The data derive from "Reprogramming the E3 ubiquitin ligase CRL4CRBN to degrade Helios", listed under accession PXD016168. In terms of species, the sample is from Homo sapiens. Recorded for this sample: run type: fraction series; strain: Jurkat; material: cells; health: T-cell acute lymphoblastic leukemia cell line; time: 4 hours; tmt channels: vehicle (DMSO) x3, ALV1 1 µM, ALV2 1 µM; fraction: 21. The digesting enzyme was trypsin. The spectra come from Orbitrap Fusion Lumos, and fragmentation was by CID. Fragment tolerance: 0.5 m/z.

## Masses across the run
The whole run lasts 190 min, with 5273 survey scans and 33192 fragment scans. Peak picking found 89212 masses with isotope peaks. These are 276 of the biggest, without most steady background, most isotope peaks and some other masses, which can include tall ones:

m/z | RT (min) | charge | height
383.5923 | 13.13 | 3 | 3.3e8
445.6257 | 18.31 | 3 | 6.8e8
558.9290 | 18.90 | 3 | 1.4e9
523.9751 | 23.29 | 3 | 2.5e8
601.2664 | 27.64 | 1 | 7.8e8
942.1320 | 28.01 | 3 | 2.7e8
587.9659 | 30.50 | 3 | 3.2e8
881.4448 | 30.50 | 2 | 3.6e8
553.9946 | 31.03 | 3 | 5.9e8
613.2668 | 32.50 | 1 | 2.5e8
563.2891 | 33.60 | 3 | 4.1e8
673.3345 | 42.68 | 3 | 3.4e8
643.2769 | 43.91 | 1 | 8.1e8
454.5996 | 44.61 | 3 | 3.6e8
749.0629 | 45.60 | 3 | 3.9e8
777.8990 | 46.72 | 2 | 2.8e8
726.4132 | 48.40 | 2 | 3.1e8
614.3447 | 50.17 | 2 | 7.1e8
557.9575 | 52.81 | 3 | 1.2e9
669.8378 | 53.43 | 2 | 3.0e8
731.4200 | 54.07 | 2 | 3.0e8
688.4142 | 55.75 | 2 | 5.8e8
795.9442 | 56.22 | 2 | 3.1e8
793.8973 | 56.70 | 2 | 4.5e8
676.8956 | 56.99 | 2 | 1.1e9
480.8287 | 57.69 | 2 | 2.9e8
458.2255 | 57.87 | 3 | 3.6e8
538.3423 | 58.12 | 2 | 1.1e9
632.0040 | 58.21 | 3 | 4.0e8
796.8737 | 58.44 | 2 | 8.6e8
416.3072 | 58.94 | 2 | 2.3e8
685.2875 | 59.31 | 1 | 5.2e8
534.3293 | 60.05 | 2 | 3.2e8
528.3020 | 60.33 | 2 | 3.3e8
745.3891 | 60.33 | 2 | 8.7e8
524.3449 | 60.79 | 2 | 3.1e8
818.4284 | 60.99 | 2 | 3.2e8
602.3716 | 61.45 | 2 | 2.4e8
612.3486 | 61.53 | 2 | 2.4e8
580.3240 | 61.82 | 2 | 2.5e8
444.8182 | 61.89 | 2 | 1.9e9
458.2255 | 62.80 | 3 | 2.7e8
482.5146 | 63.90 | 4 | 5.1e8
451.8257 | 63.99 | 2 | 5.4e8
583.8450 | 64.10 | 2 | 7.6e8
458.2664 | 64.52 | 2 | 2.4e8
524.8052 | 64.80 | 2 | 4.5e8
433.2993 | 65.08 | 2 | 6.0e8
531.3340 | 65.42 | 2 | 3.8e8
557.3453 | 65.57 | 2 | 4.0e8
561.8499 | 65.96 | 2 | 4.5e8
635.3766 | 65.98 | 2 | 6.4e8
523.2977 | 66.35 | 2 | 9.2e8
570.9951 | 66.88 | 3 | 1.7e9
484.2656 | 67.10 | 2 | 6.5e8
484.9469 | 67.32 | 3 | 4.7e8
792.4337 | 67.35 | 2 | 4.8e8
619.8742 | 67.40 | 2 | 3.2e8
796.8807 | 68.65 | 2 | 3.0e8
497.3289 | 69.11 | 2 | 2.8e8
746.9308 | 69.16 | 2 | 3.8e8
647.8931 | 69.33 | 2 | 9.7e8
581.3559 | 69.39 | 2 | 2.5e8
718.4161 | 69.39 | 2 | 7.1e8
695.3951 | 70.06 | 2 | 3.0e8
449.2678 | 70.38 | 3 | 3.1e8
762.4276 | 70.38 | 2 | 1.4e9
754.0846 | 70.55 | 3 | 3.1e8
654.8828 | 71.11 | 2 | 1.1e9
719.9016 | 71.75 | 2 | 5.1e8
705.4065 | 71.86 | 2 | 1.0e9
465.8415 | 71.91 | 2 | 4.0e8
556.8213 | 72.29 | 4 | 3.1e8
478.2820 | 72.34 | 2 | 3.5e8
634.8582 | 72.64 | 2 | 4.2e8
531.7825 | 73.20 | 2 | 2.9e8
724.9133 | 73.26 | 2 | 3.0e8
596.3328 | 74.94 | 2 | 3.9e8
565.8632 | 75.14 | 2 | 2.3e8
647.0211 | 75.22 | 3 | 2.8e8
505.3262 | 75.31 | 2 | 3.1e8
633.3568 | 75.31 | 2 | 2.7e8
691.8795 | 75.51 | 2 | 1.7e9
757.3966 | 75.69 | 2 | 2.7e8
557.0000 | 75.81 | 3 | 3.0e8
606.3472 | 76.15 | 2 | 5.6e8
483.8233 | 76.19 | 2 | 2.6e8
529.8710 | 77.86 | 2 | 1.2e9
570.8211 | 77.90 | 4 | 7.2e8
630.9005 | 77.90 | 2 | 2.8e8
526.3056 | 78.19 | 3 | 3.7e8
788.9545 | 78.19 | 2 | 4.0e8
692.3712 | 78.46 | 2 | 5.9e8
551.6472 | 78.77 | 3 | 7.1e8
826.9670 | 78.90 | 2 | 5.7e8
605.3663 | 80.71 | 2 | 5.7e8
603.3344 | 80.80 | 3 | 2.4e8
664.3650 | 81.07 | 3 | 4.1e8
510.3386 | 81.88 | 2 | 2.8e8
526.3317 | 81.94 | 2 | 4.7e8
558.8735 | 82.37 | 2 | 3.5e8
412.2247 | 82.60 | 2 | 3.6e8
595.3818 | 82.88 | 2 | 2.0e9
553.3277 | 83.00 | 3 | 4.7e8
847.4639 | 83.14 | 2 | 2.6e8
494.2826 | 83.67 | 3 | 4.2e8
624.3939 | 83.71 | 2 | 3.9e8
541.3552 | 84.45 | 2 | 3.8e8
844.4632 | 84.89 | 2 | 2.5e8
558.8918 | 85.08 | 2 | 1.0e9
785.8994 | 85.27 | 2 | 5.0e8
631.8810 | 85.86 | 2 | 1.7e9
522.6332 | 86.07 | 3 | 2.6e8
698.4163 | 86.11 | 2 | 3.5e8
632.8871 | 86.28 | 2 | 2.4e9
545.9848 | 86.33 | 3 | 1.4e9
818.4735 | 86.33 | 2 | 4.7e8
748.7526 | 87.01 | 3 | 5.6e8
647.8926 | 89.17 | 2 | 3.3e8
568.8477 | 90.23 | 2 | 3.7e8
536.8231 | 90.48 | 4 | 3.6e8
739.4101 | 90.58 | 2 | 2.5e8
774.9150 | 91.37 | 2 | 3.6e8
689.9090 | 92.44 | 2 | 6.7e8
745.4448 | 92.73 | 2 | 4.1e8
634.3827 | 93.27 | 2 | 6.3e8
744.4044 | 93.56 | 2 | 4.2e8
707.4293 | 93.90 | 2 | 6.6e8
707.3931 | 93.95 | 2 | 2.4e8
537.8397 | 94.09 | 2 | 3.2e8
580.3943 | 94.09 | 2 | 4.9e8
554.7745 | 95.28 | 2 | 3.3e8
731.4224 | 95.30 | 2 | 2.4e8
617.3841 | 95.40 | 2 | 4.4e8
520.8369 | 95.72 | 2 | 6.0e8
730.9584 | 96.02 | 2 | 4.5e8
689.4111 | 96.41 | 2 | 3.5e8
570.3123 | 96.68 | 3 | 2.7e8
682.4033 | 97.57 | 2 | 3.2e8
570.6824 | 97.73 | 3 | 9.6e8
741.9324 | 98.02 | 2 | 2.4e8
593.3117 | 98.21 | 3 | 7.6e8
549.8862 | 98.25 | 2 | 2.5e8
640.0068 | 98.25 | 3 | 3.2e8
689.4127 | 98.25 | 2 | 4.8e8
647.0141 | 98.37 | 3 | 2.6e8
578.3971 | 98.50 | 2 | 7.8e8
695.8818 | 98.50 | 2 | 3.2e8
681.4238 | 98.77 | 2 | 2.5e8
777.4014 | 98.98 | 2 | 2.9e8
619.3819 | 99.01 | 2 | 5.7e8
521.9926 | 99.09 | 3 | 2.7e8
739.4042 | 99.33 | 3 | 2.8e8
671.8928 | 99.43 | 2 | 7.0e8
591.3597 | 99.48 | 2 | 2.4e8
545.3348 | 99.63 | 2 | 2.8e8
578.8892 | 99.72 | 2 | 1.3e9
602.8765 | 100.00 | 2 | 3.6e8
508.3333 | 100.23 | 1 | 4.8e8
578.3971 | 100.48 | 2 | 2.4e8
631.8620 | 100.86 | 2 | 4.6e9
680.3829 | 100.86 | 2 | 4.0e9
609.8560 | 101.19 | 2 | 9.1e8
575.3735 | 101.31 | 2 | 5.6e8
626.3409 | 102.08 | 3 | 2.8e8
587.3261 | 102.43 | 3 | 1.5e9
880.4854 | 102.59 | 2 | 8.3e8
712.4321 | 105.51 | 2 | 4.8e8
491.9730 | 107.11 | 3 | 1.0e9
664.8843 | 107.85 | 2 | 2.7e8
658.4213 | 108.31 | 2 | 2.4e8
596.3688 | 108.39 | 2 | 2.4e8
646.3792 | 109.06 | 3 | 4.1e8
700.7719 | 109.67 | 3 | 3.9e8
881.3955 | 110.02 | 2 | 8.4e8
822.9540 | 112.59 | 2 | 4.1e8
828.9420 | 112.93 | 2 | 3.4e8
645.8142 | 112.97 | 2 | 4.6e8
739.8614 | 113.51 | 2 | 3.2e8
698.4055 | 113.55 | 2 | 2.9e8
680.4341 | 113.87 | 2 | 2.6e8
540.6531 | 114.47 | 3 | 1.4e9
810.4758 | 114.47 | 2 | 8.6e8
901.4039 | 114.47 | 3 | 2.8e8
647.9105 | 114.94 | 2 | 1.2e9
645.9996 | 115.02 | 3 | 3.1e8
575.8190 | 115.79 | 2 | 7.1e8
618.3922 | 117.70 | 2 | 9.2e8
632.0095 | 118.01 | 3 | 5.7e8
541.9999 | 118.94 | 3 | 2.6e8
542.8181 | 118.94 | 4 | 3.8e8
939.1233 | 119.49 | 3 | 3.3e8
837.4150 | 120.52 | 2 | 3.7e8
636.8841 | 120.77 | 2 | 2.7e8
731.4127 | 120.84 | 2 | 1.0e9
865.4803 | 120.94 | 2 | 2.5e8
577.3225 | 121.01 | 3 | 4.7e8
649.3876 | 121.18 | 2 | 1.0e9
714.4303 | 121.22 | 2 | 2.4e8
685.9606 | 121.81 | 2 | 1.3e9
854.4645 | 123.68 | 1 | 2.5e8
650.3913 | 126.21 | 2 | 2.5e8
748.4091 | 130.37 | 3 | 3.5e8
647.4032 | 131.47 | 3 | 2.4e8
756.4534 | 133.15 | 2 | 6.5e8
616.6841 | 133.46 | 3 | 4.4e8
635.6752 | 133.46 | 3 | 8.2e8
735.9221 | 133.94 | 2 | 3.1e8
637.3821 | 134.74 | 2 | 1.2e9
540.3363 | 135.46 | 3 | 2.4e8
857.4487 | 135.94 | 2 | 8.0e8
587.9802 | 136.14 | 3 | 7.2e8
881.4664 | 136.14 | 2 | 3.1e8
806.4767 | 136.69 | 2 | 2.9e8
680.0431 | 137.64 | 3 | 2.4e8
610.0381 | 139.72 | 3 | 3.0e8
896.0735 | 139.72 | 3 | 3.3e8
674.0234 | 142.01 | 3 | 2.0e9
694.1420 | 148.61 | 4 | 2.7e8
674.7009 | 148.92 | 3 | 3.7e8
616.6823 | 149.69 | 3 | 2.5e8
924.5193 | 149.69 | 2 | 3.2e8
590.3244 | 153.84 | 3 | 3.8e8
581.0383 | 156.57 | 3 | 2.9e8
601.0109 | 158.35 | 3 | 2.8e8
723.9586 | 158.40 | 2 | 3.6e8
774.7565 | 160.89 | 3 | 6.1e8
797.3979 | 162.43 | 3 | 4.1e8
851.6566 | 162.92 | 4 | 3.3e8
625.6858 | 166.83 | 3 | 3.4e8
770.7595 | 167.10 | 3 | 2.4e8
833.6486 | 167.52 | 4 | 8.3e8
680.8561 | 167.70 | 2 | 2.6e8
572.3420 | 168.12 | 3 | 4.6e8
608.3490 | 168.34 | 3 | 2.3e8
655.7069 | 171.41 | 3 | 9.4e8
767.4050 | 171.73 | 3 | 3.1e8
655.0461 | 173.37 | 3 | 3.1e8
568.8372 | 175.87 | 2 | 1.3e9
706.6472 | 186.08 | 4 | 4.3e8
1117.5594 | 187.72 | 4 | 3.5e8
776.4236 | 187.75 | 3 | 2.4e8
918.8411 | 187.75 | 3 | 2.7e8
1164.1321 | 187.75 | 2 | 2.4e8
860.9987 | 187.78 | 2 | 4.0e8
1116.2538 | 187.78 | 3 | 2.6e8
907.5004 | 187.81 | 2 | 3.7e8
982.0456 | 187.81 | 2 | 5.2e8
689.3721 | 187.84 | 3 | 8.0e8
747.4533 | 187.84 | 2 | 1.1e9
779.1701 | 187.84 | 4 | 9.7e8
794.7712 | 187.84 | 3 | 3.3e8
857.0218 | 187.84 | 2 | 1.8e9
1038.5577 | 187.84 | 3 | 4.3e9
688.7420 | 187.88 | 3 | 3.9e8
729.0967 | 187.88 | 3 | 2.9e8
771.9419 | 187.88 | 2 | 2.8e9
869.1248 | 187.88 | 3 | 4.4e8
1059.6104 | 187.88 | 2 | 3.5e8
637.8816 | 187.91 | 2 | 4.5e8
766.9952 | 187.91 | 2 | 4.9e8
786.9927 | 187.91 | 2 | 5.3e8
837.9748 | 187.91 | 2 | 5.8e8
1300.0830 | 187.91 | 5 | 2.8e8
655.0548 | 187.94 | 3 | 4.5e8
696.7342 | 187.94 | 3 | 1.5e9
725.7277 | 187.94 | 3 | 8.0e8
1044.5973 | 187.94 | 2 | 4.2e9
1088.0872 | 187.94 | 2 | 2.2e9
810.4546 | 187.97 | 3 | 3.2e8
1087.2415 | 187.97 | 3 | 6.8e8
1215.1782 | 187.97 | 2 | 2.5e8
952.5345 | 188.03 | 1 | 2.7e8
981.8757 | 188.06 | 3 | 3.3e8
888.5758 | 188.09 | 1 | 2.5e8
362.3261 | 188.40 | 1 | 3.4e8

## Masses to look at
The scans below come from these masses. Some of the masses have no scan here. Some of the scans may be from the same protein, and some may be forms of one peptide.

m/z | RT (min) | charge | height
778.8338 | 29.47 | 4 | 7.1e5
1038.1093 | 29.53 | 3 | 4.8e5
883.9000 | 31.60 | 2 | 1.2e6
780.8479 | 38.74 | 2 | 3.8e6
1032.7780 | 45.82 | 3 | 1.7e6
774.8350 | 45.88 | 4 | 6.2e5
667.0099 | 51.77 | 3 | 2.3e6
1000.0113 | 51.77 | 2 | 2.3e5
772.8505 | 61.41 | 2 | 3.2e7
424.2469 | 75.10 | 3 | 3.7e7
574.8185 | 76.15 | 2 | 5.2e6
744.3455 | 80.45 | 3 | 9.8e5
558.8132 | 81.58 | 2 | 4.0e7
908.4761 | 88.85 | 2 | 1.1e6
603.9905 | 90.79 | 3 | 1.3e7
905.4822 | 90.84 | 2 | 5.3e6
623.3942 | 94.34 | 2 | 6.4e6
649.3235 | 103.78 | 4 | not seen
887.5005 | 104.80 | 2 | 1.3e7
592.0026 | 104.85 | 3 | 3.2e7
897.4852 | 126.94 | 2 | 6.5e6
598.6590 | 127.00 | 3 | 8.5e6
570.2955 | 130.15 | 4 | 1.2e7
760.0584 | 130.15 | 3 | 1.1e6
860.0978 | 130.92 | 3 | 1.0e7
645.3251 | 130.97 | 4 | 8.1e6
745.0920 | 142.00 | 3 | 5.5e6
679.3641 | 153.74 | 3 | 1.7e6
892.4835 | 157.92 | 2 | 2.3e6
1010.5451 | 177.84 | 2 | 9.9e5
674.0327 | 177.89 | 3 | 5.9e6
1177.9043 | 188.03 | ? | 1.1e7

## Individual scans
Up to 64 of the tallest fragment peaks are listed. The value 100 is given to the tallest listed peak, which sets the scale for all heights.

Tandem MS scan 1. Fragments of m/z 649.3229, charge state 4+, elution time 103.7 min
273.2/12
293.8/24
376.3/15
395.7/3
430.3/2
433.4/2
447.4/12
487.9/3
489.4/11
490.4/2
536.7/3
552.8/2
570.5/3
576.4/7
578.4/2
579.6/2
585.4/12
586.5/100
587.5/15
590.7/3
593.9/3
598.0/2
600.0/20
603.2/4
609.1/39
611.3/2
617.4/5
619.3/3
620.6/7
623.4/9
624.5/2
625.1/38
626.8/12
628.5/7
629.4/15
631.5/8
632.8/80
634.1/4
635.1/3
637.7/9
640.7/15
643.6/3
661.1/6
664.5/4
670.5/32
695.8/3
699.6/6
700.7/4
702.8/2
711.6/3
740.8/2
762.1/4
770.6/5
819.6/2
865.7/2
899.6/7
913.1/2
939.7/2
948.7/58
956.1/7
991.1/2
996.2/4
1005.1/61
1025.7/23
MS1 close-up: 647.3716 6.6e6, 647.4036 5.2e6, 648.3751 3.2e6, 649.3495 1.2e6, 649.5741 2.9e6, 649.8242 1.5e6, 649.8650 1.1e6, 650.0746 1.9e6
Top hit: [TMT6plex]-HEFM[Oxidation]S[Phospho]DTNLSEHAAIPLK[TMT6plex] (95%)
Assigned peaks:
- 586.5: y(3)
- 632.8: b(14)+++
- 1005.1: b(15)++
- 948.7: b(14)++
- 609.1: b(13)+++
- 625.1: parent-H3PO4++++
- 670.5: b(15)+++
- 293.8: y(3)++
- 376.3: y(1)
- 585.4: b(12)+++
- 489.4: y(2)
- 956.1: b(15)-H3PO4++
- 899.6: b(14)-H3PO4++
- 699.6: y(4)
- 770.6: y(5)
- 762.1: y(12)++
- 487.9: b(6)-H3PO4++
- 711.6: y(11)++
- 643.6: b(3)
- 913.1: b(13)++
- 430.3: b(5)-H3PO4++
- 598.0: y(9)++
- 819.6: y(13)++
- 490.4: y(2) 13C

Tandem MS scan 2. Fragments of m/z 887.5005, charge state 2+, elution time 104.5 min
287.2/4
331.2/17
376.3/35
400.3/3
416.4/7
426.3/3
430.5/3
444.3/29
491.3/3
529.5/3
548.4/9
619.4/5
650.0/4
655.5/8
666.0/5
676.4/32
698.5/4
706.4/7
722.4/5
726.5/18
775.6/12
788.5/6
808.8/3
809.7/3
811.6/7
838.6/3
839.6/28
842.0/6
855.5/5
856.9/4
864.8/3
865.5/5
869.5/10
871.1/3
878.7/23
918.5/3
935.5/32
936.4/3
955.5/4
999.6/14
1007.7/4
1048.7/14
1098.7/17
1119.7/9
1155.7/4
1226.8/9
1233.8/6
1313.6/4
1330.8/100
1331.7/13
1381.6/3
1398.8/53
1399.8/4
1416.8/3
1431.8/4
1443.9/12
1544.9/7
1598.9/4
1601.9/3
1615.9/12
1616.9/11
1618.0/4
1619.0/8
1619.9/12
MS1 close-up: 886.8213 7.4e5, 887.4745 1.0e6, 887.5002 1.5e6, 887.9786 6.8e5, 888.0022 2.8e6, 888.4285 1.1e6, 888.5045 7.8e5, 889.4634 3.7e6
Top hit: [TMT6plex]-TLPNAIC[Carbamidomethyl]VGAGDK[TMT6plex] (99%)
Assigned peaks:
- 1330.8: y(11)
- 1398.8: b(12)
- 376.3: y(1)
- 935.5: y(7)
- 676.4: y(5)
- 444.3: b(2)
- 839.6: b(6)
- 878.7: parent-H2O++
- 726.5: b(5)
- 1098.7: b(8)
- 331.2: b(1)
- 1048.7: y(8)
- 999.6: b(7)
- 1331.7: y(11) 13C
- 1443.9: y(12)
- 775.6: y(6)
- 1226.8: b(10)
- 1119.7: y(9)
- 548.4: y(3)
- 655.5: b(4)
- 811.6: a(6)
- 416.4: a(2)
- 1233.8: y(10)
- 666.0: y(11)++
- 619.4: y(4)
- 722.4: y(12)++
- 698.5: a(5)
- 1399.8: b(12) 13C
- 1155.7: b(9)
- 426.3: b(2)-H2O
- 918.5: y(7)-NH3
- 936.4: y(7) 13C
- 491.3: y(2)

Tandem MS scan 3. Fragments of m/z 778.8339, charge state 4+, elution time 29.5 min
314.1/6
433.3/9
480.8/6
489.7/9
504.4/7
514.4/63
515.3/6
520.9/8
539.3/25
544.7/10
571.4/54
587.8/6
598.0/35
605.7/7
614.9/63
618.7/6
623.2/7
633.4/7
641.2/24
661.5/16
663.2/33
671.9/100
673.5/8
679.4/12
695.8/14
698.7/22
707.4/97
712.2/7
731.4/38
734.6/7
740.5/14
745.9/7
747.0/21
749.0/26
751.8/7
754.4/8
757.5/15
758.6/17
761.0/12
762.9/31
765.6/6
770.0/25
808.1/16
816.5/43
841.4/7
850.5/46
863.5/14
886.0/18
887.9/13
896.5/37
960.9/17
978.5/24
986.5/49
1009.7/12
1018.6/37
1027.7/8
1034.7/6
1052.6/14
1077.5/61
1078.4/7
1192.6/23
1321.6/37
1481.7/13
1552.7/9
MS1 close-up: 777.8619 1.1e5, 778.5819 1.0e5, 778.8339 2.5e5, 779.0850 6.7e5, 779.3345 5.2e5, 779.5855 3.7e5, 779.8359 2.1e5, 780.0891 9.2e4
Top hit: [TMT6plex]-GADC[Carbamidomethyl]TEDVDEC[Carbamidomethyl]AM[Oxidation]ANSNPC[Carbamidomethyl]EHAGK[TMT6plex] (99%)
Assigned peaks:
- 671.9: y(10)++
- 707.4: y(11)++
- 514.4: y(7)++
- 614.9: y(9)++
- 1077.5: b(8)
- 571.4: y(8)++
- 986.5: b(16)++
- 850.5: b(13)++
- 816.5: y(13)++
- 1018.6: y(16)++
- 896.5: y(14)++
- 1321.6: b(10)
- 598.0: y(14)+++
- 978.5: b(7)
- 641.2: y(15)+++ or y(4)
- 1192.6: b(9)
- 886.0: b(14)++
- 960.9: y(15)++
- 661.5: b(10)++
- 863.5: b(6)
- 1481.7: b(11)
- 679.4: y(16)+++
- 1009.7: y(16)-H2O++ or y(7)-H2O
- 544.7: y(13)+++
- 1552.7: b(12)
- 433.3: y(2)
- 489.7: b(7)++
- 1027.7: y(7)
- 734.6: b(5)
- 841.4: b(13)-H2O++
- 1078.4: b(8) 13C
- 504.4: y(3)
- 633.4: b(4)
- 1034.7: b(17)-H2O++

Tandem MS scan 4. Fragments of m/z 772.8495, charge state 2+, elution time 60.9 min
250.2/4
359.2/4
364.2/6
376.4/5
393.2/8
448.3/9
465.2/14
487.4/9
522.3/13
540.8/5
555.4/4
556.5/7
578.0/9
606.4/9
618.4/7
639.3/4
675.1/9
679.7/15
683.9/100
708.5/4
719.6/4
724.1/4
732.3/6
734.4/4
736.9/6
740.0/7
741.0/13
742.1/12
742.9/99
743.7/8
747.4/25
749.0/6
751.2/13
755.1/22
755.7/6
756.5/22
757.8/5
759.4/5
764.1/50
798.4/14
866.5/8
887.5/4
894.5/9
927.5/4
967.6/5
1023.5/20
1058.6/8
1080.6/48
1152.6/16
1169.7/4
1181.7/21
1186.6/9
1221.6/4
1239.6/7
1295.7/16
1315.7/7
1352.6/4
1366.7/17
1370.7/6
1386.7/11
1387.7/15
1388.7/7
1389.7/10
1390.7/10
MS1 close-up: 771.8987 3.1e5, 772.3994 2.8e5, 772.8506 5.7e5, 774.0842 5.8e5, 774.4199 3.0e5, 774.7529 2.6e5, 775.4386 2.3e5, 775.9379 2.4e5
Top hit: [TMT6plex]-EQMEFEESMR (99%)
Assigned peaks:
- 764.1: parent-H2O++
- 747.4: b(4)
- 1023.5: b(6)
- 1152.6: b(7)
- 798.4: y(6)
- 522.3: y(4)
- 894.5: b(5)
- 487.4: b(2)
- 1186.6: y(9)
- 1058.6: y(8)
- 393.2: y(3)
- 866.5: a(5)
- 1239.6: b(8)
- 618.4: b(3)
- 1370.7: b(9)
- 927.5: y(7)
- 359.2: b(1)
- 1221.6: b(8)-H2O
- 1352.6: b(9)-H2O

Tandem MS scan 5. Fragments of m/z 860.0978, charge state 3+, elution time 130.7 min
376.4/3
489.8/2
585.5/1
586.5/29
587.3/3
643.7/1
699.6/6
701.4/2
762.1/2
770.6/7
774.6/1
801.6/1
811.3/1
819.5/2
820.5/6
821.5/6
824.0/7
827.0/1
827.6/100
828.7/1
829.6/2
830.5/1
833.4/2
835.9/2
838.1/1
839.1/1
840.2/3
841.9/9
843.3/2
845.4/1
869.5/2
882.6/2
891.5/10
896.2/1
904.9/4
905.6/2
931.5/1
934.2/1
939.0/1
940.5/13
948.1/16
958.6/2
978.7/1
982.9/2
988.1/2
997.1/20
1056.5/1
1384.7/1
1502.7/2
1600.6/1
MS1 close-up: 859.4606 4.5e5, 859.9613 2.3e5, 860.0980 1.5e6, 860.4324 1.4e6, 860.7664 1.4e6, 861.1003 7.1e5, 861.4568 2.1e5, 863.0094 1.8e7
Compared with scan 1, the neutral mass is about 15.99 Da lighter. The peaks in common include that scan's y(1), y(3), y(4), y(5) and y(12)++. Moved by the same mass, divided by the ion's charge: that scan's b(13)++ to 904.9, b(14)++ to 940.5.
Top hit: [TMT6plex]-HEFMS[Phospho]DTNLSEHAAIPLK[TMT6plex] (85%)
Assigned peaks:
- 827.6: parent-H3PO4+++
- 586.5: y(3)
- 948.1: b(15)-H3PO4++
- 940.5: b(14)++
- 891.5: b(14)-H3PO4++
- 770.6: y(5)
- 699.6: y(4)
- 820.5: b(12)-H3PO4++
- 904.9: b(13)++
- 376.4: y(1)
- 762.1: y(12)++
- 1384.7: b(9)

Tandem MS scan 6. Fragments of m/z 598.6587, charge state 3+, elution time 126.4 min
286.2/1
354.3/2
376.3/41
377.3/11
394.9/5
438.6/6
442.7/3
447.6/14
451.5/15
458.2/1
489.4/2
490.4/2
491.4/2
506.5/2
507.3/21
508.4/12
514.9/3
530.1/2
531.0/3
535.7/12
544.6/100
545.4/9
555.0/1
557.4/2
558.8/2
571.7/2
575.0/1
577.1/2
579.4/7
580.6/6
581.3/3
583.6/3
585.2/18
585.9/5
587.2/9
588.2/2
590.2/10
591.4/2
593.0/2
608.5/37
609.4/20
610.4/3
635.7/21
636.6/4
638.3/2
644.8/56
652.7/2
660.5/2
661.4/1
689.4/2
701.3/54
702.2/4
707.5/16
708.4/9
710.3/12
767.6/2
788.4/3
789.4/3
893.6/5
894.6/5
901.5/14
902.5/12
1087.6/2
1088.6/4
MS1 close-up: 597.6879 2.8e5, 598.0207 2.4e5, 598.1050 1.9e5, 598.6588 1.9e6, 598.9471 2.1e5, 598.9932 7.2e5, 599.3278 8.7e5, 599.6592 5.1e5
Top hit: [TMT6plex]-GDSGGQGLWVTMK[TMT6plex] (99%)
Assigned peaks:
- 544.6: b(9)++
- 644.8: b(11)++
- 376.3: y(1)
- 608.5: y(3)
- 507.3: y(2)
- 707.5: y(4)
- 451.5: b(8)++
- 447.6: y(5)++
- 901.5: b(8)
- 710.3: b(12)++
- 377.3: y(1) 13C
- 708.4: y(4) 13C
- 893.6: y(5)
- 394.9: b(7)++
- 788.4: b(7)
- 1087.6: b(9)
- 689.4: y(4)-H2O

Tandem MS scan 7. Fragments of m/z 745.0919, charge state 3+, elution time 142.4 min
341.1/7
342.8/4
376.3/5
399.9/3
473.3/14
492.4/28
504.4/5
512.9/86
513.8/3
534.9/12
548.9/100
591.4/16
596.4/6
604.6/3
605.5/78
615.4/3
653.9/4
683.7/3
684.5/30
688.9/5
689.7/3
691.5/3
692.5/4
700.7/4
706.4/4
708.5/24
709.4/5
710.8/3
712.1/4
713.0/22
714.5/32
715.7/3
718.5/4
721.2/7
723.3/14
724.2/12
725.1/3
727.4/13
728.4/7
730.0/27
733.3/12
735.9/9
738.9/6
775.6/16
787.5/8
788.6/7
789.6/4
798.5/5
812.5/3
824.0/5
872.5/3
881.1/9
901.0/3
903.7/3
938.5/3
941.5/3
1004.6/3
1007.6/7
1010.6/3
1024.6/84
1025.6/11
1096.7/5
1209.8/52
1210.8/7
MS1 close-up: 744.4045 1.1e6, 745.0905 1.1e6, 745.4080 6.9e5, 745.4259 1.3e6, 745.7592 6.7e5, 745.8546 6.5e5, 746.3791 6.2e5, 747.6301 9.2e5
Top hit: [TMT6plex]-THSSLLDLIPENPNPK[TMT6plex] (99%)
Assigned peaks:
- 548.9: b(8)++
- 512.9: y(7)++
- 1024.6: y(7)
- 605.5: b(9)++
- 1209.8: b(9)
- 684.5: y(4)
- 492.4: b(7)++
- 775.6: b(12)++
- 473.3: y(2)
- 1025.6: y(7) 13C
- 881.1: b(14)++
- 787.5: y(12)-H2O++
- 1210.8: b(9) 13C
- 1007.6: y(7)-NH3
- 376.3: y(1)
- 1096.7: b(8)
- 798.5: y(5)
- 824.0: b(13)++
- 653.9: b(10)++
- 718.5: b(11)++
- 683.7: y(10)++

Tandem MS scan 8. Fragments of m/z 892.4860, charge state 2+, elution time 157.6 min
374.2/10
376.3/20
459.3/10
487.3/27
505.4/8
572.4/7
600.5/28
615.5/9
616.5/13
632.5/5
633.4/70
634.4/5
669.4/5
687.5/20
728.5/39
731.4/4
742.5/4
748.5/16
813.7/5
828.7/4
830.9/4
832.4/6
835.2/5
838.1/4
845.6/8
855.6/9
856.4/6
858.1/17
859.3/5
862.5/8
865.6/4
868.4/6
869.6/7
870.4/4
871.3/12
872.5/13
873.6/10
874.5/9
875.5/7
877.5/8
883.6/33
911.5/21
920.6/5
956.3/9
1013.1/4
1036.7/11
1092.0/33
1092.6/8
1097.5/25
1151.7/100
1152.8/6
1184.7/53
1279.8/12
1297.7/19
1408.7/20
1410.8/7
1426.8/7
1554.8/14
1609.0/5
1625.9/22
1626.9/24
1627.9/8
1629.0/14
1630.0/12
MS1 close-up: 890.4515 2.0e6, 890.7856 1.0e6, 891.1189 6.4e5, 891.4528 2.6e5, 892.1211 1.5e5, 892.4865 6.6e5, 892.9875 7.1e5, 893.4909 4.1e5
Top hit: [TMT6plex]-GSLLSWYDQEK[TMT6plex] (99%)
Assigned peaks:
- 1151.7: b(8)
- 633.4: y(3)
- 1184.7: y(7)
- 883.6: parent-H2O++
- 600.5: b(4)
- 487.3: b(3)
- 1097.5: y(6)
- 911.5: y(5)
- 376.3: y(1)
- 1408.7: b(10)
- 687.5: b(5)
- 1297.7: y(8)
- 748.5: y(4)
- 616.5: y(3)-NH3
- 1279.8: b(9)
- 1036.7: b(7)
- 459.3: a(3)
- 374.2: b(2)
- 873.6: b(6)
- 615.5: y(3)-H2O
- 855.6: b(6)-H2O
- 505.4: y(2)
- 1410.8: y(9)
- 572.4: a(4)
- 856.4: b(6)-H2O 13C
- 1152.8: b(8) 13C
- 634.4: y(3) 13C
- 669.4: b(5)-H2O
- 731.4: y(4)-NH3

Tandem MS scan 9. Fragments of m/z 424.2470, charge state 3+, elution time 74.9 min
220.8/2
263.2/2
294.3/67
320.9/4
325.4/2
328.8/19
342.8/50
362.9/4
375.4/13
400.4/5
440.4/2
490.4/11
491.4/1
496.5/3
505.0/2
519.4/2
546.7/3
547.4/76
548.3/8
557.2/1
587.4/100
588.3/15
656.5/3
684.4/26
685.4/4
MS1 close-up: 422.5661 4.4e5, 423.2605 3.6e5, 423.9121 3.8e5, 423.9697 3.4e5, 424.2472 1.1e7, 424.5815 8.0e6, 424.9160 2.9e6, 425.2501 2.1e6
Top hit: [TMT6plex]-VAFHPARPF (99%)
Assigned peaks:
- 587.4: y(5)
- 547.4: b(3)
- 294.3: y(5)++
- 342.8: b(4)++
- 684.4: b(4)
- 588.3: y(5) 13C
- 490.4: y(4)
- 548.3: b(3) 13C
- 400.4: b(2)
- 362.9: y(6)++
- 685.4: b(4) 13C
- 519.4: a(3)
- 505.0: b(7)++
- 263.2: y(2)
- 491.4: y(4) 13C

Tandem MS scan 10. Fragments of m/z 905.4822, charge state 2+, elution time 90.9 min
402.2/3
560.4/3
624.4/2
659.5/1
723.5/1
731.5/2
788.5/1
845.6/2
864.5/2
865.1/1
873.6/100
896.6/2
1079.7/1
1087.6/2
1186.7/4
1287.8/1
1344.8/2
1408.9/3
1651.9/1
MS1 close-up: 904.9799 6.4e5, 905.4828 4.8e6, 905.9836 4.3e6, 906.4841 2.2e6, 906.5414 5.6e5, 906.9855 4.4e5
Against scan 6, this peptide measures about 16.00 Da heavier. Shared peaks include that scan's b(7) and b(9). Moved by the same mass: that scan's y(3) to 624.4, y(4) to 723.5.
Top hit: [TMT6plex]-GDSGGQGLWVTM[Oxidation]K[TMT6plex] (90%)
Assigned peaks:
- 873.6: a(8)
- 1186.7: b(10)
- 402.2: b(2)
- 1408.9: y(11)
- 1087.6: b(9)
- 731.5: b(6)
- 624.4: y(3)
- 788.5: b(7)
- 1287.8: b(11)
- 723.5: y(4)

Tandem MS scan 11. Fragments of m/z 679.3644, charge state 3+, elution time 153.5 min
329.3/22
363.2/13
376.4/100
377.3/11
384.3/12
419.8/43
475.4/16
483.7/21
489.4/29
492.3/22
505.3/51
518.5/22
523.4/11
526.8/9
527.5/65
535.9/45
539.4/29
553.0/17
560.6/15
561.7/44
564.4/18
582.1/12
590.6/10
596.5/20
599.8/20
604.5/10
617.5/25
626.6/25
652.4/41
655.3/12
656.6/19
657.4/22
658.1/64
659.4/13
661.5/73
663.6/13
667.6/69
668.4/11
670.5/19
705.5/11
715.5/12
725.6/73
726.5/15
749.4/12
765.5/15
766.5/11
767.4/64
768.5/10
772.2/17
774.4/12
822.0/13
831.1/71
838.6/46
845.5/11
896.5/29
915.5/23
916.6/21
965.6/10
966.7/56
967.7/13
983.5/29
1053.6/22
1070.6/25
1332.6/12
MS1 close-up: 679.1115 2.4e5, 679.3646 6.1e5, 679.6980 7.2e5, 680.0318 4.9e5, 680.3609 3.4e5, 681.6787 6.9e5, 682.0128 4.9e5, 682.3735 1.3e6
Top hit: [TMT6plex]-VPLWLQSSEDM[Oxidation]EK[TMT6plex] (99%)
Assigned peaks:
- 376.4: y(1)
- 725.6: b(4)
- 831.1: b(12)++
- 527.5: b(7)++
- 767.4: y(4)
- 966.7: b(6)
- 505.3: y(2)
- 838.6: b(5)
- 535.9: y(7)++
- 419.8: b(5)++
- 652.4: y(3)
- 896.5: y(5)
- 983.5: y(6)
- 539.4: b(3)
- 1070.6: y(7)
- 626.6: b(9)-H2O++
- 329.3: b(1)
- 1053.6: b(7)
- 492.3: y(6)++
- 518.5: b(7)-H2O++
- 599.8: y(8)++
- 656.6: y(9)++
- 726.5: b(4) 13C
- 822.0: b(12)-H2O++
- 967.7: b(6) 13C
- 384.3: y(4)++
- 749.4: y(10)++ or y(4)-H2O
- 377.3: y(1) 13C
- 845.5: y(12)-H2O++
- 768.5: y(4) 13C

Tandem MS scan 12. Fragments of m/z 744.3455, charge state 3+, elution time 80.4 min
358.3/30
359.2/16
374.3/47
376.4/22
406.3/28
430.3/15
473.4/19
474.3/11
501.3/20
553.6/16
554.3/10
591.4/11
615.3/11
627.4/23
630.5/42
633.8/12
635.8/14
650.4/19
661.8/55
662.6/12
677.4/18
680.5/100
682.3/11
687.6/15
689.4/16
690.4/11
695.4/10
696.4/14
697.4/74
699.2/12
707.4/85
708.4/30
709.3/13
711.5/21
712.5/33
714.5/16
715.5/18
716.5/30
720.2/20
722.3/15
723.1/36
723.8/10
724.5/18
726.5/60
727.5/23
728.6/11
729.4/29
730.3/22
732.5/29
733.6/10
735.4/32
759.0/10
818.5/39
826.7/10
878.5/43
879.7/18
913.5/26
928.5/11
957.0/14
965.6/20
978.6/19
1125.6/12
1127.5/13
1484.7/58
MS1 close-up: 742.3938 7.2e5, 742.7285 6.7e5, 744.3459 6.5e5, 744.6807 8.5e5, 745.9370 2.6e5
Top hit: [TMT6plex]-QPPYYSC[Carbamidomethyl]QC[Carbamidomethyl]APPFSGSR (99%)
Assigned peaks:
- 707.4: b(9)++
- 697.4: b(4)-H2O
- 1484.7: b(10)
- 374.3: y(7)++
- 878.5: b(5)
- 818.5: y(8)
- 358.3: b(1)
- 729.4: y(7)-H2O
- 406.3: y(4)
- 913.5: b(13)++
- 627.4: b(8)++
- 965.6: b(6)
- 978.6: y(9)
- 650.4: y(6)
- 677.4: y(12)++
- 715.5: b(4)
- 957.0: b(14)++
- 633.8: y(11)++
- 1125.6: b(7)
- 928.5: y(16)-H2O++
- 759.0: y(13)++

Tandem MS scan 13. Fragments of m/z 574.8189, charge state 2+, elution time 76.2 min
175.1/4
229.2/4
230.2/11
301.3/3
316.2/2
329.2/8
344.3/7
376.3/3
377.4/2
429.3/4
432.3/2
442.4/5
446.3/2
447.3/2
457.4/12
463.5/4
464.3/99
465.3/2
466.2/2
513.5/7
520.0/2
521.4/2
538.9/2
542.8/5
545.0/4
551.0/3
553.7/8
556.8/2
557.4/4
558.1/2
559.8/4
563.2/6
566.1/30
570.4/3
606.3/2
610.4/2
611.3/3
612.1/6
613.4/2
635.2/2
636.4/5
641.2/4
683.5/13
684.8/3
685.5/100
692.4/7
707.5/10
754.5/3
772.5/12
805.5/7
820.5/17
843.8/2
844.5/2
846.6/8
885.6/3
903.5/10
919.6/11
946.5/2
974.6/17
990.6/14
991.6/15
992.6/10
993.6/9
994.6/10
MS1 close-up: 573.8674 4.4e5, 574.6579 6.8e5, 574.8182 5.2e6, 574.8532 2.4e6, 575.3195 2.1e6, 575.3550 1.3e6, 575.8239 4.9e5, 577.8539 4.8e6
Top hit: [TMT6plex]-NLLDSMAR (99%)
Assigned peaks:
- 685.5: b(4)
- 464.3: y(4)
- 566.1: parent-H2O++
- 974.6: b(7)
- 457.4: b(2)
- 772.5: b(5)
- 903.5: b(6)
- 692.4: y(6)
- 344.3: b(1)
- 805.5: y(7)
- 175.1: y(1)
- 429.3: a(2)
- 229.2: y(2)-NH3
- 754.5: b(5)-H2O
- 885.6: b(6)-H2O
- 570.4: b(3)
- 447.3: y(4)-NH3
- 465.3: y(4) 13C
- 446.3: y(4)-H2O
- 316.2: a(1)

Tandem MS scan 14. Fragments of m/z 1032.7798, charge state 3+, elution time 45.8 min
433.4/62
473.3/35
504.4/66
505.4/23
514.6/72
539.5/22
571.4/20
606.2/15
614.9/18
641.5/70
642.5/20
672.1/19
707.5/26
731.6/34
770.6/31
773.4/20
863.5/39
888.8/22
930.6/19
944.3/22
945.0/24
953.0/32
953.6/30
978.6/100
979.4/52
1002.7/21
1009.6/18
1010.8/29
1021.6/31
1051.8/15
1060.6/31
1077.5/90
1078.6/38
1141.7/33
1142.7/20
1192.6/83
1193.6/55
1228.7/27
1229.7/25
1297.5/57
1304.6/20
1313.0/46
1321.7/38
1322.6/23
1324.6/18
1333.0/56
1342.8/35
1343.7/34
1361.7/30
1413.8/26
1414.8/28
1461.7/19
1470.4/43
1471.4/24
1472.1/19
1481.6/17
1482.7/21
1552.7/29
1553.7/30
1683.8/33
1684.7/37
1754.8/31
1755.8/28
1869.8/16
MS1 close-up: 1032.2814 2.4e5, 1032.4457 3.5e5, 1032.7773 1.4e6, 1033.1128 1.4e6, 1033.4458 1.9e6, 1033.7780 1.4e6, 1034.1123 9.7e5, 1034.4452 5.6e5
Relative to scan 3, this peptide measures about 15.99 Da lighter. The peaks in common include that scan's b(12), y(2), y(3), y(7)++, y(8)++, y(9)++, y(10)++ and y(11)++. Moved by the same mass, divided by the ion's charge: that scan's y(14)++ to 888.8, y(15)++ to 953.0, y(16)++ to 1010.8.
Top hit: [TMT6plex]-GADC[Carbamidomethyl]TEDVDEC[Carbamidomethyl]AMANSNPC[Carbamidomethyl]EHAGK[TMT6plex] (99%)
Assigned peaks:
- 978.6: b(16)++ or b(7)
- 1077.5: b(8)
- 1192.6: b(9)
- 514.6: y(7)++
- 641.5: y(4)
- 504.4: y(3)
- 433.4: y(2)
- 1333.0: b(22)++
- 1193.6: b(9) 13C
- 1313.0: y(21)++
- 863.5: b(6)
- 1321.7: b(10)
- 1078.6: b(8) 13C
- 1684.7: b(13) 13C
- 473.3: b(3)
- 1342.8: y(10)
- 1343.7: y(10) 13C
- 1683.8: b(13)
- 1141.7: y(8)
- 953.0: y(15)++
- 770.6: y(5)
- 1754.8: b(14)
- 1553.7: b(12) 13C
- 1552.7: b(12)
- 1010.8: y(16)++
- 1755.8: b(14) 13C
- 1414.8: y(11) 13C
- 1228.7: y(9)
- 707.5: y(11)++
- 1413.8: y(11)
- 1229.7: y(9) 13C
- 1322.6: b(10) 13C
- 505.4: y(3) 13C
- 888.8: y(14)++
- 539.5: y(13)+++ or b(8)++
- 1142.7: y(8) 13C
- 571.4: y(8)++
- 642.5: y(4) 13C
- 930.6: y(6)
- 672.1: y(10)++
- 1009.6: y(7)-H2O
- 614.9: y(9)++
- 1481.6: b(11)

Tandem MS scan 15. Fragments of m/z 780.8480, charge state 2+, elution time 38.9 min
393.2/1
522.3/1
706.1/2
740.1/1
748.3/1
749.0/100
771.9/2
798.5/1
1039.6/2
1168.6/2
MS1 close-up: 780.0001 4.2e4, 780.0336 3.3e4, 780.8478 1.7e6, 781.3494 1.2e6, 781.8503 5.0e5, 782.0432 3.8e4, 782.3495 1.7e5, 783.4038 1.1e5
Against scan 4, the neutral mass is about 16.00 Da heavier. The peaks in common include that scan's y(3) and y(4). Shifted by that mass: that scan's b(6) to 1039.6, b(7) to 1168.6.
Top hit: [TMT6plex]-EQM[Oxidation]EFEESMR (90%)
Assigned peaks:
- 771.9: parent-H2O++
- 1168.6: b(7)
- 1039.6: b(6)
- 522.3: y(4)
- 393.2: y(3)

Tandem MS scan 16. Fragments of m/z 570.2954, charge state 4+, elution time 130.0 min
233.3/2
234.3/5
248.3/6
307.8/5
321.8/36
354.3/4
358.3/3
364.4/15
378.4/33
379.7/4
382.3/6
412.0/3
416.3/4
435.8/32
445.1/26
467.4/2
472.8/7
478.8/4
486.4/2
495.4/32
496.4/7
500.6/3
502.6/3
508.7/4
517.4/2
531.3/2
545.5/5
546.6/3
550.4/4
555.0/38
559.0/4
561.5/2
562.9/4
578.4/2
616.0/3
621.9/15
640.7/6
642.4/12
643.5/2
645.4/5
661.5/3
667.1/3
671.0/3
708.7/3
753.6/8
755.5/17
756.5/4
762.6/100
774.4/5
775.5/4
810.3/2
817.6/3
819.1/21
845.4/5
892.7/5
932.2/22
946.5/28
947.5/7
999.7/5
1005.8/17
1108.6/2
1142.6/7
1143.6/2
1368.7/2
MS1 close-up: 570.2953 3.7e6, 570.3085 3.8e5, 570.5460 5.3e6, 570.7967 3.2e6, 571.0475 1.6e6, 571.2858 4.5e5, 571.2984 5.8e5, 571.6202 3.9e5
Top hit: [TMT6plex]-QHFIPFHPVTAENDFLH (99%)
Assigned peaks:
- 762.6: y(13)++
- 321.8: b(3)++
- 378.4: b(4)++
- 495.4: b(2)
- 946.5: y(8)
- 445.1: b(9)+++
- 932.2: b(14)++
- 819.1: y(14)++
- 1005.8: b(15)++
- 755.5: b(4)
- 621.9: b(14)+++
- 642.4: b(3)
- 496.4: b(2) 13C
- 1142.6: y(10)
- 947.5: y(8) 13C
- 248.3: b(2)++
- 845.4: y(7)
- 892.7: y(15)++
- 999.7: b(6)
- 774.4: y(6)
- 645.4: y(5)
- 416.3: y(3)
- 667.1: b(9)++
- 358.3: b(1)
- 817.6: b(12)++
- 467.4: a(2)
- 531.3: y(4)
- 1143.6: y(10) 13C
- 643.5: b(3) 13C

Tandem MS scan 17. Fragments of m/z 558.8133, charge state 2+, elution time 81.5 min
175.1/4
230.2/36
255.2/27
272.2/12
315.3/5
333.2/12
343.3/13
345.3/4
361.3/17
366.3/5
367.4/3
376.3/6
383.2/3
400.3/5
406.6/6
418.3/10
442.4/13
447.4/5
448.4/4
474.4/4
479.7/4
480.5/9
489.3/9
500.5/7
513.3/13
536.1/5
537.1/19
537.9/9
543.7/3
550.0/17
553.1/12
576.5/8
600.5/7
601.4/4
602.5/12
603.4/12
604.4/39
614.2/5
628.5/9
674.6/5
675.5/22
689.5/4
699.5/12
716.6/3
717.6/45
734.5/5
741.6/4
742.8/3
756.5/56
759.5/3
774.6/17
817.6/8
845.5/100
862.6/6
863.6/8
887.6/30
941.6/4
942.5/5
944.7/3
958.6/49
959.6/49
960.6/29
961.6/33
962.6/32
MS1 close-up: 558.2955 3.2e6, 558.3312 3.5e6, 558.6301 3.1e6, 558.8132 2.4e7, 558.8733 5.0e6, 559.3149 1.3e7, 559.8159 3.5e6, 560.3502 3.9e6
Top hit: [TMT6plex]-MGWIQPR (99%)
Assigned peaks:
- 845.5: b(5)
- 756.5: y(6)
- 717.6: b(4)
- 604.4: b(3)
- 255.2: y(2)-NH3
- 550.0: parent-H2O++
- 361.3: b(1)
- 513.3: y(4)
- 272.2: y(2)
- 699.5: y(5)
- 333.2: a(1)
- 418.3: b(2)
- 576.5: a(3)
- 817.6: a(5)
- 942.5: b(6)
- 689.5: a(4)
- 175.1: y(1)
- 383.2: y(3)-NH3

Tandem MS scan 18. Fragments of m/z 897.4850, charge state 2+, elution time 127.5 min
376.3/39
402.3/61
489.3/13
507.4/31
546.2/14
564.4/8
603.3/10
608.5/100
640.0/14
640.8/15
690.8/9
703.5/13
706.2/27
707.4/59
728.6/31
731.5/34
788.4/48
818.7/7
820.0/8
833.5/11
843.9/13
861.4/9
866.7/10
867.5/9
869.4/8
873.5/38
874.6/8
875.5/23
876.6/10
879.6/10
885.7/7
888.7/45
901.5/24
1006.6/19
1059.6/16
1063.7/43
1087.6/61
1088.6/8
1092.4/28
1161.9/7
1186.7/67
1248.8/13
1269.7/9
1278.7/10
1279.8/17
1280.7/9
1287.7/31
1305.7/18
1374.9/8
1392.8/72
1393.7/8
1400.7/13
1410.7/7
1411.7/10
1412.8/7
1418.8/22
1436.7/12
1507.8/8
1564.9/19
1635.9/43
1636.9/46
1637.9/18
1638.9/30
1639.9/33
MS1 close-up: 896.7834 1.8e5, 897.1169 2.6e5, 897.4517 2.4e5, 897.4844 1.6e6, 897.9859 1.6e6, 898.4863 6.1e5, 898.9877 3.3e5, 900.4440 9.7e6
Same neutral mass as scan 6, at another charge. Recurring here: that scan's b(7), b(8), b(9), y(1), y(2), y(3) and y(4).
Top hit: [TMT6plex]-GDSGGQGLWVTMK[TMT6plex] (99%)
Assigned peaks:
- 608.5: y(3)
- 1392.8: y(11)
- 1186.7: b(10)
- 1087.6: b(9)
- 402.3: b(2)
- 707.4: y(4)
- 788.4: b(7)
- 888.7: parent-H2O++
- 1063.7: y(7)
- 376.3: y(1)
- 731.5: b(6)
- 1287.7: b(11)
- 507.4: y(2)
- 901.5: b(8)
- 875.5: y(5)-H2O
- 1418.8: b(12)
- 1006.6: y(6)
- 1305.7: y(10)
- 1059.6: a(9)
- 546.2: b(4)
- 1400.7: b(12)-H2O
- 1248.8: y(9)
- 489.3: b(3)
- 603.3: b(5)
- 1269.7: b(11)-H2O
- 1088.6: b(9) 13C
- 1393.7: y(11) 13C
- 1507.8: y(12)
- 1374.9: y(11)-H2O

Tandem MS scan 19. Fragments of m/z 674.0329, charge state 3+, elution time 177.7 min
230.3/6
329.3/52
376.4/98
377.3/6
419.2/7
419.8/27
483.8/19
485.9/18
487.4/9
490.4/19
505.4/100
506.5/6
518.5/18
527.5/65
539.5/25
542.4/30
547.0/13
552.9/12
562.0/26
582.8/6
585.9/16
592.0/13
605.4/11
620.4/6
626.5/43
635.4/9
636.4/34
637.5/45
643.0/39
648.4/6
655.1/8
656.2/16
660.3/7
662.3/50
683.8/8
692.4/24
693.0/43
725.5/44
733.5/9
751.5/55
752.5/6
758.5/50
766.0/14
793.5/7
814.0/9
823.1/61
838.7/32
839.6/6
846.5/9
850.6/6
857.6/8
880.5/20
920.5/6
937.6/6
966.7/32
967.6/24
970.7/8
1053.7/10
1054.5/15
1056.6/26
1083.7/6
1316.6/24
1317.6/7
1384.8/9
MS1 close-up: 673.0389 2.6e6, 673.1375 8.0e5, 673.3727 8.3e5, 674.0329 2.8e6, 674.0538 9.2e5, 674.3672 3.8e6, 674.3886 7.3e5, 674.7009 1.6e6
Against scan 11, the neutral mass is about 15.99 Da lighter. Shared peaks include scan 11's b(4), b(5), b(5)++, b(6), b(7), b(7)++, y(1) and y(2). Shifted by that mass, divided by the ion's charge: that scan's b(12)++ to 823.1, y(3) to 636.4, y(4) to 751.5, y(5) to 880.5, y(7) to 1054.5.
Top hit: [TMT6plex]-VPLWLQSSEDMEK[TMT6plex] (99%)
Assigned peaks:
- 505.4: y(2)
- 376.4: y(1)
- 527.5: b(7)++
- 823.1: b(12)++
- 751.5: y(4)
- 329.3: b(1)
- 758.5: b(11)++
- 725.5: b(4)
- 626.5: b(9)-H2O++
- 693.0: b(10)++
- 636.4: y(3)
- 966.7: b(6)
- 838.7: b(5)
- 419.8: b(5)++
- 562.0: b(8)-H2O++
- 539.5: b(3)
- 880.5: y(5)
- 483.8: b(6)++
- 518.5: b(7)-H2O++
- 1054.5: y(7)
- 592.0: y(8)++
- 1053.7: b(7)
- 1384.8: b(10)
- 733.5: y(4)-H2O
- 846.5: y(12)++
- 635.4: b(9)++
- 487.4: y(2)-H2O
- 814.0: b(12)-H2O++
- 582.8: y(8)-H2O++
- 648.4: y(9)++
- 752.5: y(4) 13C
- 839.6: b(5) 13C
- 506.5: y(2) 13C
- 377.3: y(1) 13C

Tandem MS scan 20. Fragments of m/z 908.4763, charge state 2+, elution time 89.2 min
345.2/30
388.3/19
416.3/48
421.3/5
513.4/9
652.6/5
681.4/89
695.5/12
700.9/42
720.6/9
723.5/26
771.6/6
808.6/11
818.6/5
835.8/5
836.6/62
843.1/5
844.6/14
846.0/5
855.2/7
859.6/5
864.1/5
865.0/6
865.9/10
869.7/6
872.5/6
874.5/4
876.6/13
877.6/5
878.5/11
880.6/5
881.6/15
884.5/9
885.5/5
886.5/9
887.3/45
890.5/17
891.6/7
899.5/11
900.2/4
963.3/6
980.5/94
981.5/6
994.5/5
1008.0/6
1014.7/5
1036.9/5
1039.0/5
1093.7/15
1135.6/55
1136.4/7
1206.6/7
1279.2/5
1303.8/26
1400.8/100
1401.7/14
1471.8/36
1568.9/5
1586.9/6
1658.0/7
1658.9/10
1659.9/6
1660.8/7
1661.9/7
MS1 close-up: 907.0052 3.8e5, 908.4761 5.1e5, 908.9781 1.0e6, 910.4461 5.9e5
Top hit: [TMT6plex]-DAPPLLPSDTGQGYR (99%)
Assigned peaks:
- 1400.8: y(13)
- 980.5: y(9)
- 681.4: y(6)
- 836.6: b(6)
- 1135.6: b(9)
- 416.3: b(2)
- 700.9: y(13)++
- 1471.8: y(14)
- 345.2: b(1)
- 1303.8: y(12)
- 723.5: b(5)
- 388.3: a(2)
- 1093.7: y(10)
- 1401.7: y(13) 13C
- 695.5: a(5)
- 899.5: parent-H2O++
- 808.6: a(6)
- 513.4: b(3)
- 1206.6: y(11)
- 981.5: y(9) 13C
- 652.6: y(12)++
- 818.6: b(6)-H2O

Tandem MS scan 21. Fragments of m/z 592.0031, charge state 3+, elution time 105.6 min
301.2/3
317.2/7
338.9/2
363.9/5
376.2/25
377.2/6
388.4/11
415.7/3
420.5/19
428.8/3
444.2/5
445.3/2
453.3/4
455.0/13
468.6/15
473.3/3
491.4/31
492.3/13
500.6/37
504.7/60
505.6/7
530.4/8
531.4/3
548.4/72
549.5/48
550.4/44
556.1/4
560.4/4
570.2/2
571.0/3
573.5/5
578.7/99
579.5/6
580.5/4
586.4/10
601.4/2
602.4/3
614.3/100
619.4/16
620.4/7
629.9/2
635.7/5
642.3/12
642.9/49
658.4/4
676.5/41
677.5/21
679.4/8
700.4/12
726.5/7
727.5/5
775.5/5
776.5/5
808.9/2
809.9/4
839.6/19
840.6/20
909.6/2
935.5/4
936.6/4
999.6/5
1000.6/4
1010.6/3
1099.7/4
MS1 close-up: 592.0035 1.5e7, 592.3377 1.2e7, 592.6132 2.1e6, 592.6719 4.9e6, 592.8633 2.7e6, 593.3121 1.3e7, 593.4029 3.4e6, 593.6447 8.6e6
Same neutral mass as scan 2, in a different charge state. Shared peaks include that scan's b(7), y(1), y(2), y(3), y(4), y(5), y(6) and y(7).
Top hit: [TMT6plex]-TLPNAIC[Carbamidomethyl]VGAGDK[TMT6plex] (99%)
Assigned peaks:
- 614.3: b(10)++
- 578.7: b(9)++
- 548.4: y(3)
- 676.5: y(5)
- 500.6: b(7)++
- 491.4: y(2)
- 376.2: y(1)
- 677.5: y(5) 13C
- 839.6: b(6)
- 420.5: b(6)++
- 619.4: y(4)
- 468.6: y(7)++
- 492.3: y(2) 13C
- 642.3: b(11)++
- 388.4: y(6)++
- 586.4: parent-H2O+++
- 530.4: y(3)-H2O
- 726.5: b(5)
- 620.4: y(4) 13C
- 377.2: y(1) 13C
- 775.5: y(6)
- 999.6: b(7)
- 658.4: y(5)-H2O
- 935.5: y(7)
- 560.4: y(9)++
- 473.3: y(2)-H2O
- 602.4: y(4)-NH3
- 601.4: y(4)-H2O

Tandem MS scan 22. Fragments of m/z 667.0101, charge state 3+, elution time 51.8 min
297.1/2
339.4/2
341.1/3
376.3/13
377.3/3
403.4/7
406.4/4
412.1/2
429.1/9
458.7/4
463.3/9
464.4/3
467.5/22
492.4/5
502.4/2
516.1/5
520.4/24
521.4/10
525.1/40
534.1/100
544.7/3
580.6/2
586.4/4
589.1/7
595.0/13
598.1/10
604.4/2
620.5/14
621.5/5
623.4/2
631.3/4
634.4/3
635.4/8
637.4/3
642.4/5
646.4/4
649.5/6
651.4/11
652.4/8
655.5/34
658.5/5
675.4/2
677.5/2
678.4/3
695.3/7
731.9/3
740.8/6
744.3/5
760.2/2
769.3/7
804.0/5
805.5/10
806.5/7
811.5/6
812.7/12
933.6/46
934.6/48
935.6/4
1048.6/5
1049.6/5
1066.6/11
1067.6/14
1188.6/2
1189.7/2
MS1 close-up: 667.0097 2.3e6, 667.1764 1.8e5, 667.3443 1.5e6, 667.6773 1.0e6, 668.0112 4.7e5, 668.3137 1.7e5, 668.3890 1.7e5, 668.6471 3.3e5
Top hit: [TMT6plex]-VYQGQQPGTC[Carbamidomethyl]MGSK[TMT6plex] (99%)
Assigned peaks:
- 534.1: y(8)++
- 933.6: b(6)
- 525.1: y(8)-H2O++
- 520.4: y(3)
- 467.5: b(6)++
- 620.5: b(3)
- 595.0: b(9)++
- 376.3: y(1)
- 812.7: b(13)++
- 1066.6: y(8)
- 651.4: y(4)
- 598.1: y(9)++
- 805.5: b(5)
- 521.4: y(3) 13C
- 463.3: y(2)
- 806.5: b(5) 13C
- 811.5: y(5)
- 621.5: b(3) 13C
- 1048.6: y(8)-H2O
- 492.4: b(2)
- 634.4: y(4)-NH3
- 377.3: y(1) 13C
- 677.5: b(4)
- 502.4: y(3)-H2O
- 1188.6: b(9)

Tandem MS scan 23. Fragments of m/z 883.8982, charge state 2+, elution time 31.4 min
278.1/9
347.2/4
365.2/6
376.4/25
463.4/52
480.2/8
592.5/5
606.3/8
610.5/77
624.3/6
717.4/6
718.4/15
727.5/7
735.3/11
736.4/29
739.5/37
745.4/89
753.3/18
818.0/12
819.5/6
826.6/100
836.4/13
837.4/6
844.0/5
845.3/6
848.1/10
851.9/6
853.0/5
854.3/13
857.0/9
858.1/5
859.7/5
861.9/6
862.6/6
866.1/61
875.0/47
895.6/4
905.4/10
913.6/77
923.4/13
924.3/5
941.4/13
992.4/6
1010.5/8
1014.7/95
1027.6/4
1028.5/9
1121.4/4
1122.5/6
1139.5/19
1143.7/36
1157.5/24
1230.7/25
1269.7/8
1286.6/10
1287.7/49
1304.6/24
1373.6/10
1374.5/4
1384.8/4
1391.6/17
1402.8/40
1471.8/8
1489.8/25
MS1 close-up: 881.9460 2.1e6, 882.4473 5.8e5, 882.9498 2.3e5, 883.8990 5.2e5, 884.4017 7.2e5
Top hit: NYSDGSETSSEFSK[TMT6plex] (99%)
Assigned peaks:
- 826.6: y(5)
- 1014.7: y(7)
- 745.4: y(12)++
- 913.6: y(6)
- 610.5: y(3)
- 463.4: y(2)
- 1287.7: y(10)
- 875.0: parent-H2O++
- 1402.8: y(11)
- 739.5: y(4)
- 1143.7: y(8)
- 736.4: b(7)-NH3 or y(12)-H2O++
- 376.4: y(1)
- 1230.7: y(9)
- 1489.8: y(12)
- 1304.6: b(12)
- 1157.5: b(11)
- 1139.5: b(11)-H2O
- 753.3: b(7)
- 1391.6: b(13)
- 854.3: b(8)
- 836.4: b(8)-H2O
- 923.4: b(9)-H2O
- 941.4: b(9)
- 818.0: y(13)-H2O++
- 735.3: b(7)-H2O
- 1286.6: b(12)-H2O
- 1373.6: b(13)-H2O
- 278.1: b(2)
- 1028.5: b(10)
- 606.3: b(6)-H2O
- 1471.8: y(12)-H2O
- 1010.5: b(10)-H2O
- 1269.7: y(10)-H2O
- 480.2: b(4)
- 365.2: b(3)
- 624.3: b(6)
- 592.5: y(3)-H2O
- 924.3: b(9)-H2O 13C
- 895.6: y(6)-H2O
- 347.2: b(3)-H2O
- 1384.8: y(11)-H2O

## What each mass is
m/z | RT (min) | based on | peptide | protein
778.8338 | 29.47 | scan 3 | [TMT6plex]-GADC[Carbamidomethyl]TEDVDEC[Carbamidomethyl]AM[Oxidation]ANSNPC[Carbamidomethyl]EHAGK[TMT6plex] | NOTCH2
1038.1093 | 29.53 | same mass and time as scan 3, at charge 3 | [TMT6plex]-GADC[Carbamidomethyl]TEDVDEC[Carbamidomethyl]AM[Oxidation]ANSNPC[Carbamidomethyl]EHAGK[TMT6plex] | NOTCH2
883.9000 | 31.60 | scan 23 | NYSDGSETSSEFSK[TMT6plex] | OSBPL3
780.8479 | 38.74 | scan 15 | [TMT6plex]-EQM[Oxidation]EFEESMR | DOCK2
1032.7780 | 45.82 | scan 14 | [TMT6plex]-GADC[Carbamidomethyl]TEDVDEC[Carbamidomethyl]AMANSNPC[Carbamidomethyl]EHAGK[TMT6plex] | NOTCH2
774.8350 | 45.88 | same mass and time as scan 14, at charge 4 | [TMT6plex]-GADC[Carbamidomethyl]TEDVDEC[Carbamidomethyl]AMANSNPC[Carbamidomethyl]EHAGK[TMT6plex] | NOTCH2
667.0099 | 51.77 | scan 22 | [TMT6plex]-VYQGQQPGTC[Carbamidomethyl]MGSK[TMT6plex] | MUTYH
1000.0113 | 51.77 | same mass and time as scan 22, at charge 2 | [TMT6plex]-VYQGQQPGTC[Carbamidomethyl]MGSK[TMT6plex] | MUTYH
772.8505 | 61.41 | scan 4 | [TMT6plex]-EQMEFEESMR | DOCK2
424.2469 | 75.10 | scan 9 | [TMT6plex]-VAFHPARPF | BOP1
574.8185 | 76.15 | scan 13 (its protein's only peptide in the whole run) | [TMT6plex]-NLLDSMAR | FBXL18 (rests on one peptide)
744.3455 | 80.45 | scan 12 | [TMT6plex]-QPPYYSC[Carbamidomethyl]QC[Carbamidomethyl]APPFSGSR | NOTCH2
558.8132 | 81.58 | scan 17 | [TMT6plex]-MGWIQPR | BOP1
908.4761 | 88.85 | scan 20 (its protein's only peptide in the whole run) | [TMT6plex]-DAPPLLPSDTGQGYR | DMAP1 (rests on one peptide)
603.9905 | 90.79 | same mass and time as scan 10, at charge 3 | [TMT6plex]-GDSGGQGLWVTM[Oxidation]K[TMT6plex] | DOCK2
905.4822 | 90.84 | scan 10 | [TMT6plex]-GDSGGQGLWVTM[Oxidation]K[TMT6plex] | DOCK2
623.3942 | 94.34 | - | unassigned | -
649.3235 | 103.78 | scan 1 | [TMT6plex]-HEFM[Oxidation]S[Phospho]DTNLSEHAAIPLK[TMT6plex] | DOCK2
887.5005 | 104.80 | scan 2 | [TMT6plex]-TLPNAIC[Carbamidomethyl]VGAGDK[TMT6plex] | DOCK2
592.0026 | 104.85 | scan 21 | [TMT6plex]-TLPNAIC[Carbamidomethyl]VGAGDK[TMT6plex] | DOCK2
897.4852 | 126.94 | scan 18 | [TMT6plex]-GDSGGQGLWVTMK[TMT6plex] | DOCK2
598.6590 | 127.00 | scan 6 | [TMT6plex]-GDSGGQGLWVTMK[TMT6plex] | DOCK2
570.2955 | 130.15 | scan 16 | [TMT6plex]-QHFIPFHPVTAENDFLH | DOCK2
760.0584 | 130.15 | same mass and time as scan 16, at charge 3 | [TMT6plex]-QHFIPFHPVTAENDFLH | DOCK2
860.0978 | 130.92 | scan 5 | [TMT6plex]-HEFMS[Phospho]DTNLSEHAAIPLK[TMT6plex] | DOCK2
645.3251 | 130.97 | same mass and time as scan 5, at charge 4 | [TMT6plex]-HEFMS[Phospho]DTNLSEHAAIPLK[TMT6plex] | DOCK2
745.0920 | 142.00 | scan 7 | [TMT6plex]-THSSLLDLIPENPNPK[TMT6plex] | UBR3
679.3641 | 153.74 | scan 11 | [TMT6plex]-VPLWLQSSEDM[Oxidation]EK[TMT6plex] | OSBPL3
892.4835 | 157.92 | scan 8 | [TMT6plex]-GSLLSWYDQEK[TMT6plex] | MUTYH
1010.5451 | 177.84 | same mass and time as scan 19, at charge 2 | [TMT6plex]-VPLWLQSSEDMEK[TMT6plex] | OSBPL3
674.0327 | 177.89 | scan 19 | [TMT6plex]-VPLWLQSSEDMEK[TMT6plex] | OSBPL3
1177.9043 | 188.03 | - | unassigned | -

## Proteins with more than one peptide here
- Scans 1, 2, 4, 5, 6, 10, 15, 16, 18 and 21: 5 peptides of Dedicator of cytokinesis protein 2 (DOCK2, Q92608). These scans cover residues 345-361, 372-384, 459-471, 762-771 and 1727-1744 of its 1830 residues.
- Scans 3, 12 and 14: 2 peptides of Neurogenic locus notch homolog protein 2 (NOTCH2, Q04721). These scans cover residues 409-432 and 1394-1410 of its 2471 residues.
- Scans 8 and 22: 2 peptides of Adenine DNA glycosylase (MUTYH, Q9UIF7). These scans cover residues 95-105 and 493-506 of its 546 residues.
- Scans 9 and 17: 2 peptides of Ribosome biogenesis protein BOP1 (BOP1, Q14137). These scans cover residues 265-271 and 585-593 of its 746 residues.
- Scans 11, 19 and 23: 2 peptides of Oxysterol-binding protein-related protein 3 (OSBPL3, Q9H4L5). These scans cover residues 209-221 and 318-331 of its 887 residues.